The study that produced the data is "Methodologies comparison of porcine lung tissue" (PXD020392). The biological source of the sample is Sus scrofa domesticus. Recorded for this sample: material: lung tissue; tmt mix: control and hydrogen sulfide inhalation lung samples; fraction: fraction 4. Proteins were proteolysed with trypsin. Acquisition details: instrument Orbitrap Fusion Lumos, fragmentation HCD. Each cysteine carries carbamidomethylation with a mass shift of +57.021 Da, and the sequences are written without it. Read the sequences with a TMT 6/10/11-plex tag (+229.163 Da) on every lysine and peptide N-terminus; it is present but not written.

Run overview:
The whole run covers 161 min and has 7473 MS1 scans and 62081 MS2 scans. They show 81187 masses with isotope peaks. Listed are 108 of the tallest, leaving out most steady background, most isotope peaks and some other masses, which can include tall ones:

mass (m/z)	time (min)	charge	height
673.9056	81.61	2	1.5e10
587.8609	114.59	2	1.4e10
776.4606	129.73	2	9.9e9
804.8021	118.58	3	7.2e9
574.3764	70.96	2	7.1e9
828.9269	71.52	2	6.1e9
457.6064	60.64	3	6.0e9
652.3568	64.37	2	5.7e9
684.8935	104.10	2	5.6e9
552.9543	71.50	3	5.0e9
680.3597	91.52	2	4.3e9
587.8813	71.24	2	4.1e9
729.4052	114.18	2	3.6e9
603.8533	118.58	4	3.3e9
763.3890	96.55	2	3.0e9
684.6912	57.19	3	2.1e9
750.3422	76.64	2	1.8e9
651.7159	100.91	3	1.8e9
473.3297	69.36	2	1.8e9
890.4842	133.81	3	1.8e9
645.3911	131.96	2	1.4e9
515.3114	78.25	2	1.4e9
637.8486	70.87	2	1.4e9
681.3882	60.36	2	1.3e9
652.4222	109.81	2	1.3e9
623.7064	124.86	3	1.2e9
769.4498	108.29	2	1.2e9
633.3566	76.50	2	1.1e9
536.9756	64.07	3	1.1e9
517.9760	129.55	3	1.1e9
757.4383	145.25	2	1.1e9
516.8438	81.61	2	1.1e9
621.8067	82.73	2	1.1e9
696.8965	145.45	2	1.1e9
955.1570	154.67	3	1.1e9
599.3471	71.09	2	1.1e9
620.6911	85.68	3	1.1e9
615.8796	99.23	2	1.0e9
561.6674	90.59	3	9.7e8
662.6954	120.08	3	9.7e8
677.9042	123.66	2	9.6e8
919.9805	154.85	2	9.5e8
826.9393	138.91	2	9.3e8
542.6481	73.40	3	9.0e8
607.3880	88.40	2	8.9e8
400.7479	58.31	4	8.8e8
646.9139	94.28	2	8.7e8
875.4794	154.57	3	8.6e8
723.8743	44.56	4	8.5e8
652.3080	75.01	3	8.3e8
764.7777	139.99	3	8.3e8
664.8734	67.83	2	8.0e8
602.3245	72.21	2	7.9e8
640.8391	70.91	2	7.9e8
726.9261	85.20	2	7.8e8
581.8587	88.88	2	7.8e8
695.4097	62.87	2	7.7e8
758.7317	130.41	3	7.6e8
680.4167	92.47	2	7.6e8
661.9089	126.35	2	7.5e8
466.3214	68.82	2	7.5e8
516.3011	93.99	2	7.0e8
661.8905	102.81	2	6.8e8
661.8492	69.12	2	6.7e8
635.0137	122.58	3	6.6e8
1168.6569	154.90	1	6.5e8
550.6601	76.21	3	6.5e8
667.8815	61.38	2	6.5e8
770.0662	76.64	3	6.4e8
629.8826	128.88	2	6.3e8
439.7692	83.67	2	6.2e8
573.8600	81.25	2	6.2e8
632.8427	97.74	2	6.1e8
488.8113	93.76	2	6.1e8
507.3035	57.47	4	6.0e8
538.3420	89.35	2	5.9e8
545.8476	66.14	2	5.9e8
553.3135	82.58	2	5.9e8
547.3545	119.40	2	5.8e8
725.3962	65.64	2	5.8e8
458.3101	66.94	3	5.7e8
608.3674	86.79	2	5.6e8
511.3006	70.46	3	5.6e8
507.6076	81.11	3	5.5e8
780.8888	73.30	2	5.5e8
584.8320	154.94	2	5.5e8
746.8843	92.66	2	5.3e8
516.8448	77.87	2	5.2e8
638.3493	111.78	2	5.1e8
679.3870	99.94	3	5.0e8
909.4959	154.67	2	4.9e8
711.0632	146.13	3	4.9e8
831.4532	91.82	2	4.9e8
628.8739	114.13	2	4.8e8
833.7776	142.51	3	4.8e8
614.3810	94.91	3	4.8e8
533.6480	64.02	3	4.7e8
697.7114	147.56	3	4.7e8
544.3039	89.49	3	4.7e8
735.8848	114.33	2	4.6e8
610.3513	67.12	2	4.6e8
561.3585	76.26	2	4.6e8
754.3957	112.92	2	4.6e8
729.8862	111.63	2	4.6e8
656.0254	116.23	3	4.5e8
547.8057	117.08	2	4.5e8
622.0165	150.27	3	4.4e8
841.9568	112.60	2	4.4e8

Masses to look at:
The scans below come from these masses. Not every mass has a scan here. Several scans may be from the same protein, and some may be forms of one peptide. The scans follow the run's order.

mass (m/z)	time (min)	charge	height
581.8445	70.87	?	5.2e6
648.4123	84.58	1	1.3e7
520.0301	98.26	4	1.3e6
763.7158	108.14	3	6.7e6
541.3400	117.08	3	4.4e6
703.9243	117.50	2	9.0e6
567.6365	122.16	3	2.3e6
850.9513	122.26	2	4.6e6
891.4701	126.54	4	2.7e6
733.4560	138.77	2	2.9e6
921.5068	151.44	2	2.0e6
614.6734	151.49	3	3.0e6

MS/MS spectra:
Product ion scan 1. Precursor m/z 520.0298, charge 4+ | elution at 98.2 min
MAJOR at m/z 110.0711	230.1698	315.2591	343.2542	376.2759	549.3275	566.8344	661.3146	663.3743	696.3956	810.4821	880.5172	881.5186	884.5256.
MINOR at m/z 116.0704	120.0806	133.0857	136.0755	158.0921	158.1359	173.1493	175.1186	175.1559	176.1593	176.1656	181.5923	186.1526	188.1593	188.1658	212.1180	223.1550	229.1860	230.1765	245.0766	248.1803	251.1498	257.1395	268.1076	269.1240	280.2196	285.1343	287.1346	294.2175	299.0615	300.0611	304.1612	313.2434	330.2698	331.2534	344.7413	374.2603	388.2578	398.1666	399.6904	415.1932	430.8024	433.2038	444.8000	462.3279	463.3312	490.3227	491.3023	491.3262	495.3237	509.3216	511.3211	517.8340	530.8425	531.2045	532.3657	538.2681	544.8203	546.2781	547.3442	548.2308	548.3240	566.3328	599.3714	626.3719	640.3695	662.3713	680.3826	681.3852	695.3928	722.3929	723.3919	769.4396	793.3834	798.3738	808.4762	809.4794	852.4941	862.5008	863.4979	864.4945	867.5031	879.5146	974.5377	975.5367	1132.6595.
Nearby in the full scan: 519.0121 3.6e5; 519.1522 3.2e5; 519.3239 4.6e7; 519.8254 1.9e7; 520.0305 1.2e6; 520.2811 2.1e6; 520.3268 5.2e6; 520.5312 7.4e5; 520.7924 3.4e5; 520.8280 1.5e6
Assignments: 175.1186: y1, 304.1612: y2, 433.2038: y3, 548.2308: y4, 661.3146: y5, 798.3738: y6, 399.6904: y6 2+, 294.2175: b1 2+, 344.7413: b2 2+, 388.2578: b3 2+, 444.8000: b4 2+, 509.3216: b5 2+, 1132.6595: b6, 566.8344: b6 2+, 640.3695: b7 2+, 158.0921: y1-NH3, 287.1346: y2-NH3, 415.1932: y3-H2O, 531.2045: y4-NH3, 110.0711: imm(H), 120.0806: imm(F), 230.1698: cleaved tag
Putative peptide: KTSLEDFHLDEER
How sure: 99%
Lower-ranked matches: n/a
Protein: Serpin family F member 1 (A0A8D1K1R0)

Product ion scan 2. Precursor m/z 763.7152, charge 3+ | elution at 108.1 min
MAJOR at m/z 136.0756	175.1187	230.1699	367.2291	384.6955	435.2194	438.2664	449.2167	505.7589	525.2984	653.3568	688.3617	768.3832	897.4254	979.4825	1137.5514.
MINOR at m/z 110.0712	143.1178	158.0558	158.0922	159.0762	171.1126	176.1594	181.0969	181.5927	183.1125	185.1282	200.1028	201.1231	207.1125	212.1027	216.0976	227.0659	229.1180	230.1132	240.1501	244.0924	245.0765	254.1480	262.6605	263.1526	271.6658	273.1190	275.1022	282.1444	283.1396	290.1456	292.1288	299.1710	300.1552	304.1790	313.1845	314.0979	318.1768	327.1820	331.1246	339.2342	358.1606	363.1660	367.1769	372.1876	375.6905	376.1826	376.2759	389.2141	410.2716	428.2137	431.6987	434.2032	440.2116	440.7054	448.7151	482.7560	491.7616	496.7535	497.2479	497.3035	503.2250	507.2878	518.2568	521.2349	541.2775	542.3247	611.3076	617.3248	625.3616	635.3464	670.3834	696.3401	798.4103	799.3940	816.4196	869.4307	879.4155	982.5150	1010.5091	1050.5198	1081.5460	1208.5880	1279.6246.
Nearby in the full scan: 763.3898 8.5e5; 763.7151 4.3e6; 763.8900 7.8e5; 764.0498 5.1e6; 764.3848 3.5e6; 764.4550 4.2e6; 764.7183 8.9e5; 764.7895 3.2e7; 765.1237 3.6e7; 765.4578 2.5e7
Assignments: 175.1187: y1, 290.1456: y2, 389.2141: y3, 518.2568: y4, 617.3248: y5, 688.3617: y6, 816.4196: y7, 979.4825: y8, 1050.5198: y9, 1137.5514: y10, 1208.5880: y11, 1279.6246: y12, 367.2291: b1, 438.2664: b2, 525.2984: b3, 263.1526: b3 2+, 653.3568: b4, 327.1820: b4 2+, 768.3832: b5, 384.6955: b5 2+, 897.4254: b6, 449.2167: b6 2+, 1010.5091: b7, 505.7589: b7 2+, 1081.5460: b8, 541.2775: b8 2+, 158.0922: y1-NH3, 273.1190: y2-NH3, 372.1876: y3-NH3, 798.4103: y7-H2O, 799.3940: y7-NH3, 507.2878: b3-H2O, 254.1480: b3-H2O 2+, 635.3464: b4-H2O, 318.1768: b4-H2O 2+, 375.6905: b5-H2O 2+, 376.1826: b5-NH3 2+, 879.4155: b6-H2O, 440.2116: b6-H2O 2+, 440.7054: b6-NH3 2+, 496.7535: b7-H2O 2+, 497.2479: b7-NH3 2+, 611.3076: b10-H2O 2+, 339.2342: a1, 410.2716: a2, 497.3035: a3, 625.3616: a4, 869.4307: a6, 982.5150: a7, 143.1178: AV-CO internal, 159.0762: AS internal, 171.1126: AV internal, 185.1282: LA internal, 200.1028: QA internal, 201.1231: VE-CO internal, 212.1027: AAS-H2O internal, 216.0976: SQ internal, 227.0659: DE-H2O internal, 229.1180: VE internal, 230.1132: AAS internal, 244.0924: QD internal, 245.0765: DE internal, 282.1444: AVE-H2O internal, 292.1288: YQ internal, 299.1710: QAV internal, 300.1552: AVE internal, 331.1246: SQD internal, 358.1606: DEL internal, 363.1660: AYQ internal, 428.2137: QAVE internal, 434.2032: AYQA internal, 110.0712: imm(H), 136.0756: imm(Y), 230.1699: cleaved tag
Putative peptide: HASQDELAASAYQAVEVDR
How sure: 99%
Lower-ranked matches: n/a
Protein: Villin-1 (A0A8D0KA99)

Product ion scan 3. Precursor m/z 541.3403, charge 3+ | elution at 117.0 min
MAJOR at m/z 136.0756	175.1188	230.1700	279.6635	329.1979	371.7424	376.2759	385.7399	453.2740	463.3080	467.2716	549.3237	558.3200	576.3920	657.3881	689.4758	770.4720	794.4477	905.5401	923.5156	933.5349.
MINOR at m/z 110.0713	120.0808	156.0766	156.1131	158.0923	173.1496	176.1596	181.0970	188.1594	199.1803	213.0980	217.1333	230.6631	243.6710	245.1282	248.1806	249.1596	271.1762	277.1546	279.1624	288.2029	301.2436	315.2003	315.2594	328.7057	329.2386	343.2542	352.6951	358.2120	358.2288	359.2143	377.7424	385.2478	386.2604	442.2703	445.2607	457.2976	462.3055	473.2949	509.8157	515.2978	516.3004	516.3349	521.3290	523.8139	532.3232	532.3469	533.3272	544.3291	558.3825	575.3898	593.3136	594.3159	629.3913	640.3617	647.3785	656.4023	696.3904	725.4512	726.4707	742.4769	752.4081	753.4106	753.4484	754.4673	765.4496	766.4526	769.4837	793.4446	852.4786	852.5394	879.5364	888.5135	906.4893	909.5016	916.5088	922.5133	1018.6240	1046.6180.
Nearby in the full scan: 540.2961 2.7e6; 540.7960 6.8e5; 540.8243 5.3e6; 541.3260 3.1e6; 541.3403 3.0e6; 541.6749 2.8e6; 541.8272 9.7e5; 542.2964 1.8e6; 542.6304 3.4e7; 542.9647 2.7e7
Assignments: 376.2759: y1, 463.3080: y2, 576.3920: y3, 689.4758: y4, 852.5394: y5, 558.3200: b3, 279.6635: b3 2+, 657.3881: b4, 329.1979: b4 2+, 770.4720: b5, 385.7399: b5 2+, 933.5349: b6, 467.2716: b6 2+, 1046.6180: b7, 523.8139: b7 2+, 558.3825: y3-H2O, 640.3617: b4-NH3, 753.4484: b5-NH3, 916.5088: b6-NH3, 515.2978: b7-NH3 2+, 629.3913: a4, 742.4769: a5, 905.5401: a6, 1018.6240: a7, 249.1596: IY-CO internal, 277.1546: IY internal, 136.0756: imm(Y), 230.1700: cleaved tag
Putative peptide: RGDVIYILSK
How sure: 99%
Lower-ranked matches: n/a
Protein: Src kinase associated phosphoprotein 2 (SKAP2, A0A4X1TWY3)
Another precursor seems to contribute: VGYPFLR, 2+, precursor 540.82. Ions: 175.1188: y1, 288.2029: y2, 386.2604: b2, 532.3232: y4, 549.3237: b3, 752.4081: y6, 793.4446: b5

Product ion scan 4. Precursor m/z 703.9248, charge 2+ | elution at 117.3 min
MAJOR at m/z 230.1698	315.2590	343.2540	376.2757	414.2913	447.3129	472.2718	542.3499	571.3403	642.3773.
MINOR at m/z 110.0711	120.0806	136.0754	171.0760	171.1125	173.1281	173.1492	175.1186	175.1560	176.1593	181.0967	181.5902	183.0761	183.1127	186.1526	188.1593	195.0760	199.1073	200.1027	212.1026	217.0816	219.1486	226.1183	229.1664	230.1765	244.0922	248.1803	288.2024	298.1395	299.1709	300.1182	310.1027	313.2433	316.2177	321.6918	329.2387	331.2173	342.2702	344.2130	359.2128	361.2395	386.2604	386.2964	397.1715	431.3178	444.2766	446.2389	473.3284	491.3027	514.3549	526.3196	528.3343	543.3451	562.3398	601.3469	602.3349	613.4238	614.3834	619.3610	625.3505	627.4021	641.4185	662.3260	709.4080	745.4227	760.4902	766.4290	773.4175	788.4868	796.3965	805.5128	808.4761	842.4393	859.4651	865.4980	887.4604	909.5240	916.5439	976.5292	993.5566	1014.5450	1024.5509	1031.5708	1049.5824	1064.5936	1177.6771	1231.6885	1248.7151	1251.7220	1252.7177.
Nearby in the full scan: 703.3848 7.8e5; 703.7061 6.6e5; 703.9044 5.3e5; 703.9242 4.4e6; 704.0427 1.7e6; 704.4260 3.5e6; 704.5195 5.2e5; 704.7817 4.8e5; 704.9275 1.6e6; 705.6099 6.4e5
Assignments: 376.2757: y1, 491.3027: y2, 619.3610: y3, 766.4290: y4, 865.4980: y5, 993.5566: y6, 1064.5936: y7, 343.2540: b1, 414.2913: b2, 542.3499: b3, 641.4185: b4, 788.4868: b5, 916.5439: b6, 1031.5708: b7, 601.3469: y3-H2O, 602.3349: y3-NH3, 976.5292: y6-NH3, 1014.5450: b7-NH3, 315.2590: a1, 386.2964: a2, 514.3549: a3, 613.4238: a4, 760.4902: a5, 299.1709: AQV internal, 446.2389: AQVF internal, 120.0806: imm(F), 230.1698: cleaved tag
Putative peptide: IAQVFQDK
How sure: 99%
Lower-ranked matches: n/a
Protein: Villin-1 (A0A8D0KA99)

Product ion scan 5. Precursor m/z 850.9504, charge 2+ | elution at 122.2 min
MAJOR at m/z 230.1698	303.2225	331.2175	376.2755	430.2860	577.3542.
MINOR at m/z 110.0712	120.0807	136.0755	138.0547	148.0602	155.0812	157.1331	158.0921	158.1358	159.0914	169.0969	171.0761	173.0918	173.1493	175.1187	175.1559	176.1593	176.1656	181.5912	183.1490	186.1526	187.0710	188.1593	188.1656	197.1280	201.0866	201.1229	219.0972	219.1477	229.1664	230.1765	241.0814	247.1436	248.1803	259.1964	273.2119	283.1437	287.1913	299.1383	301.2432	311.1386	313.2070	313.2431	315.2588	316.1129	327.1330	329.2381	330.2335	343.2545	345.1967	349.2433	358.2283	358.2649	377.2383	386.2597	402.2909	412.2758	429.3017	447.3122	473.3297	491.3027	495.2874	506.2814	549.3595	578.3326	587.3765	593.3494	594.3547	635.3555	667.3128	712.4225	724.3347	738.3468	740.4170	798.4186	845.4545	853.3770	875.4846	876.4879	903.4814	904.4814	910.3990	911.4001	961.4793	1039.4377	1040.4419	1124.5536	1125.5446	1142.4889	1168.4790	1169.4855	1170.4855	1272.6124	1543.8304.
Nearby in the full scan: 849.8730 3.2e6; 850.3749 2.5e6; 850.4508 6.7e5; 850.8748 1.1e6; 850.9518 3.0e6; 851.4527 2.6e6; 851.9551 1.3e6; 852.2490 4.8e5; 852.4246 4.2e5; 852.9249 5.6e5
Assignments: 376.2755: y1, 491.3027: y2, 578.3326: y3, 635.3555: y4, 798.4186: y5, 961.4793: y6, 1124.5536: y7, 331.2175: b1, 430.2860: b2, 577.3542: b3, 740.4170: b4, 903.4814: b5, 358.2649: y1-H2O, 412.2758: b2-H2O, 303.2225: a1, 402.2909: a2, 549.3595: a3, 712.4225: a4, 875.4846: a5, 219.1477: VF-CO internal, 247.1436: VF internal, 283.1437: FY-CO internal, 299.1383: YY-CO internal, 311.1386: FY internal, 327.1330: YY internal, 120.0807: imm(F), 136.0755: imm(Y), 230.1698: cleaved tag
Putative peptide: TVFYYYGSDK
How sure: 99%
Lower-ranked matches: n/a
Protein: Src kinase associated phosphoprotein 2 (SKAP2, A0A4X1TWY3)

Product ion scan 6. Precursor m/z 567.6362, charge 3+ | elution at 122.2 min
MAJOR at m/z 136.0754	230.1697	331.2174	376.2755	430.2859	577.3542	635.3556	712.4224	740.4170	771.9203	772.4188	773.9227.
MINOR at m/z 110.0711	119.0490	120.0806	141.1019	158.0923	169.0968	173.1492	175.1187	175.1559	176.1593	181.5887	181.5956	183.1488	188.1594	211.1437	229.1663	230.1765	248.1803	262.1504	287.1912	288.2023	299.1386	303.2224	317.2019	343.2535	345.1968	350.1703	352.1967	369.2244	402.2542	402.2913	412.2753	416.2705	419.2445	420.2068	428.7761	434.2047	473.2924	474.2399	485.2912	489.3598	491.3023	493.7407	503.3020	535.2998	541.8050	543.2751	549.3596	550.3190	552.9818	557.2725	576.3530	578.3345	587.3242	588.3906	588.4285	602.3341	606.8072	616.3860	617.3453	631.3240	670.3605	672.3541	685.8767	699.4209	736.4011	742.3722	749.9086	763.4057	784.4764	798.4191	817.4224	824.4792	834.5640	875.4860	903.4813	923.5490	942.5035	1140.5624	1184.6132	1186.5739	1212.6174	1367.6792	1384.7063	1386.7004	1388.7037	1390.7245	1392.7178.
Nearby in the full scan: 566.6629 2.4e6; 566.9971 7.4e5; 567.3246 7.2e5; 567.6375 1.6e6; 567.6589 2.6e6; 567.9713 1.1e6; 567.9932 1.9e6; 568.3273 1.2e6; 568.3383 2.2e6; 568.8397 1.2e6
Same neutral mass as scan 5, at another charge and at about the same time. The peaks in common include that scan's b3, b4, b5, y1, y2, y3, y4 and y5.
Assignments: 376.2755: y1, 491.3023: y2, 578.3345: y3, 635.3556: y4, 798.4191: y5, 331.2174: b1, 430.2859: b2, 577.3542: b3, 740.4170: b4, 903.4813: b5, 473.2924: y2-H2O, 617.3453: y4-H2O, 412.2753: b2-H2O, 303.2224: a1, 402.2913: a2, 549.3596: a3, 712.4224: a4, 875.4860: a5, 120.0806: imm(F), 136.0754: imm(Y), 230.1697: cleaved tag
Putative peptide: TVFYYYGSDK
How sure: 99%
Lower-ranked matches: n/a
Protein: Src kinase associated phosphoprotein 2 (SKAP2, A0A4X1TWY3)

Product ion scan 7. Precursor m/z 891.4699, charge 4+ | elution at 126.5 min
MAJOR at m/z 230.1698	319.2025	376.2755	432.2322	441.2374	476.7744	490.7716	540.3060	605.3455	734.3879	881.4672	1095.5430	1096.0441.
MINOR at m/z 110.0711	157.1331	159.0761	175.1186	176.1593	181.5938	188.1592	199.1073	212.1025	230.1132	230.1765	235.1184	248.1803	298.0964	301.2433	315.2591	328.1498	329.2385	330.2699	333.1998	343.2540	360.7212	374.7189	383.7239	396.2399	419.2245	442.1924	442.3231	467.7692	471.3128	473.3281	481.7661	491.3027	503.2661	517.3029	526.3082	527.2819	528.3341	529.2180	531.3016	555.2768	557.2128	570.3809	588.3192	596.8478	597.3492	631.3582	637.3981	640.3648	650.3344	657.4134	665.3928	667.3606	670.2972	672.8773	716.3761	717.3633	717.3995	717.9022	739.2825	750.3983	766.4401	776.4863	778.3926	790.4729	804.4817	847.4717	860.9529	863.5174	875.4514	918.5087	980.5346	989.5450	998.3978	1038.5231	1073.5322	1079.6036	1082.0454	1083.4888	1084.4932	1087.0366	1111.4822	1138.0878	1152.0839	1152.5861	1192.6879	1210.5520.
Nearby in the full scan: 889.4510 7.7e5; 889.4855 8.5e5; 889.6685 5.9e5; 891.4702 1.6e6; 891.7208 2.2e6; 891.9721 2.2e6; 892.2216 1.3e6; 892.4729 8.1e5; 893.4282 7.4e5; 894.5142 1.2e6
Assignments: 376.2755: y1, 491.3027: y2, 605.3455: y3, 734.3879: y4, 847.4717: y5, 918.5087: y6, 989.5450: y7, 343.2540: b1, 471.3128: b2, 528.3341: b3, 665.3928: b4, 333.1998: b4 2+, 766.4401: b5, 383.7239: b5 2+, 881.4672: b6, 441.2374: b6 2+, 980.5346: b7, 490.7716: b7 2+, 1079.6036: b8, 540.3060: b8 2+, 1192.6879: b9, 596.8478: b9 2+, 640.3648: b10 2+, 1038.5231: b17 2+, 1095.5430: b18 2+, 1152.0839: b19 2+, 588.3192: y3-NH3, 716.3761: y4-H2O, 717.3633: y4-NH3, 374.7189: b5-H2O 2+, 432.2322: b6-H2O 2+, 481.7661: b7-H2O 2+, 531.3016: b8-H2O 2+, 631.3582: b10-H2O 2+, 717.3995: b12-H2O 2+, 1087.0366: b18-NH3 2+, 315.2591: a1, 637.3981: a4, 159.0761: AS internal, 199.1073: PT internal, 212.1025: ASA-H2O internal, 230.1132: ASA internal, 235.1184: HP internal, 298.0964: CH internal, 328.1498: PTE internal, 442.1924: PTEN internal, 555.2768: PTENI internal, 110.0711: imm(H), 230.1698: cleaved tag, 597.3492: b9 2+ isotope, 717.9022: b12-H2O 2+ isotope, 1096.0441: b18 2+ isotope, 1152.5861: b19 2+ isotope
Putative peptide: LQGHTDVVISTACHPTENIIASAALENDK
How sure: 99%
Lower-ranked matches: n/a
Protein: WD repeat domain 5 (WDR5, A0A4X1SWV7)

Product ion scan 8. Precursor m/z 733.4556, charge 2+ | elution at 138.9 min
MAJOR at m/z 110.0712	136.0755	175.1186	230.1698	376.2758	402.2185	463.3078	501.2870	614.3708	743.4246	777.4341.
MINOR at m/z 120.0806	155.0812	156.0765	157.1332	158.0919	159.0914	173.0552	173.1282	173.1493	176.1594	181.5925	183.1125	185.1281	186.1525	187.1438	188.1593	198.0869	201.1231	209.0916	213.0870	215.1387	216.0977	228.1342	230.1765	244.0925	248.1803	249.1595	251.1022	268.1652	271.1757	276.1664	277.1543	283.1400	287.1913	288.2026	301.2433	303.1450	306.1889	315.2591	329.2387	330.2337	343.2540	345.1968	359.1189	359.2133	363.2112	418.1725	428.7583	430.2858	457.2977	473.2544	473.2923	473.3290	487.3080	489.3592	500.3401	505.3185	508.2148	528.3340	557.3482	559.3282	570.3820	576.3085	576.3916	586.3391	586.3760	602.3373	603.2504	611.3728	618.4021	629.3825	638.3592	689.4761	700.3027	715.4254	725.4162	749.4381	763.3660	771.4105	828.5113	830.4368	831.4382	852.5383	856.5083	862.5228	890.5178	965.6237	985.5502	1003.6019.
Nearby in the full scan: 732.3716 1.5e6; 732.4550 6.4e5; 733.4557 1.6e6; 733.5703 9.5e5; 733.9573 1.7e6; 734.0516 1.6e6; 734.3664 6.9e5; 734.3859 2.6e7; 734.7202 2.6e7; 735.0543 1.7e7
Against scan 3, this peptide measures about 156.10 Da lighter. Shared peaks include scan 3's y1, y2, y3, y4 and y5. Moved by the same mass: scan 3's b3 to 402.2185 (b2 here), b4 to 501.2870 (b3 here), b5 to 614.3708 (b4 here), b6 to 777.4341 (b5 here), b7 to 890.5178 (b6 here).
Assignments: 376.2758: y1, 463.3078: y2, 576.3916: y3, 689.4761: y4, 852.5383: y5, 965.6237: y6, 287.1913: b1, 402.2185: b2, 501.2870: b3, 614.3708: b4, 777.4341: b5, 890.5178: b6, 1003.6019: b7, 473.2923: a3, 586.3760: a4, 749.4381: a5, 862.5228: a6, 136.0755: imm(Y), 230.1698: cleaved tag
Putative peptide: GDVIYILSK
How sure: 99%
Lower-ranked matches: n/a
Protein: Src kinase associated phosphoprotein 2 (SKAP2, A0A4X1TWY3)

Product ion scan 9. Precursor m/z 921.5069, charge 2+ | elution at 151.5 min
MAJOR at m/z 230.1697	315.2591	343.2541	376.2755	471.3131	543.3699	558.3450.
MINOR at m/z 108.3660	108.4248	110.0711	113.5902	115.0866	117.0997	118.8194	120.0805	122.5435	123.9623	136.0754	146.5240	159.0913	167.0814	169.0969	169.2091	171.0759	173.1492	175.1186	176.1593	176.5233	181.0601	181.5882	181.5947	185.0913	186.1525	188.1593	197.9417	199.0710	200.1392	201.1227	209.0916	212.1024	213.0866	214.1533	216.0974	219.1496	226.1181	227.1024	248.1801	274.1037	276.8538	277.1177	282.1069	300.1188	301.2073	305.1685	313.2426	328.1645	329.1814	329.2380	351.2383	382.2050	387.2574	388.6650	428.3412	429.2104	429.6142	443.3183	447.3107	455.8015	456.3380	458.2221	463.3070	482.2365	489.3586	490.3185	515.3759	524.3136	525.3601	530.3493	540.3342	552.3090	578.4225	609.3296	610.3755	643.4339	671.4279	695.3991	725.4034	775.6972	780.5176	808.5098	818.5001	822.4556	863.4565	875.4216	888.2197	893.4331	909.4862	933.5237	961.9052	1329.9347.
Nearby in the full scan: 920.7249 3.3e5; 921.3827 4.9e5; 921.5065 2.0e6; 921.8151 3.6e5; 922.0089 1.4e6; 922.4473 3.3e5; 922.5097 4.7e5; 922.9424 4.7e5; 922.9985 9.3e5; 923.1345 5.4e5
Assignments: 376.2755: y1, 463.3070: y2, 610.3755: y3, 725.4034: y4, 822.4556: y5, 909.4862: y6, 343.2541: b1, 471.3131: b2, 558.3450: b3, 671.4279: b4, 818.5001: b5, 933.5237: b6, 540.3342: b3-H2O, 315.2591: a1, 443.3183: a2, 530.3493: a3, 643.4339: a4, 282.1069: DSP-H2O internal, 300.1188: DSP internal, 329.1814: QSL internal, 120.0805: imm(F), 230.1697: cleaved tag
Putative peptide: LQSLFDSPDFSK
How sure: 99%
Lower-ranked matches: n/a
Protein: Serpin family F member 1 (A0A8D1K1R0)

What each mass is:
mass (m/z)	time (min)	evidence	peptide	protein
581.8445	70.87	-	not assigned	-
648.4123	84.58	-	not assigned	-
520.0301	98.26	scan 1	KTSLEDFHLDEER	Serpin family F member 1 (A0A8D1K1R0)
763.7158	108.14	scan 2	HASQDELAASAYQAVEVDR	Villin-1 (A0A8D0KA99)
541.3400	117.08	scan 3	RGDVIYILSK	SKAP2
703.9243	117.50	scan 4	IAQVFQDK	Villin-1 (A0A8D0KA99)
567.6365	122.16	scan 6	TVFYYYGSDK	SKAP2
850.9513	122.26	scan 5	TVFYYYGSDK	SKAP2
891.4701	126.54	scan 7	LQGHTDVVISTACHPTENIIASAALENDK	WDR5
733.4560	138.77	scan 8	GDVIYILSK	SKAP2
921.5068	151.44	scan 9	LQSLFDSPDFSK	Serpin family F member 1 (A0A8D1K1R0)
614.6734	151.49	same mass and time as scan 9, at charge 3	LQSLFDSPDFSK	Serpin family F member 1 (A0A8D1K1R0)

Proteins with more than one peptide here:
- Scans 1 and 9: 2 peptides of Serpin family F member 1 (A0A8D1K1R0). These scans cover residues 255-267 and 364-375 of its 445 residues.
- Scans 2 and 4: 2 peptides of Villin-1 (A0A8D0KA99). These scans cover residues 364-371 and 447-465 of its 816 residues.
- Scans 3, 5, 6 and 8: 3 peptides of Src kinase associated phosphoprotein 2 (SKAP2, A0A4X1TWY3). These scans cover residues 211-220 and 384-393 of its 438 residues.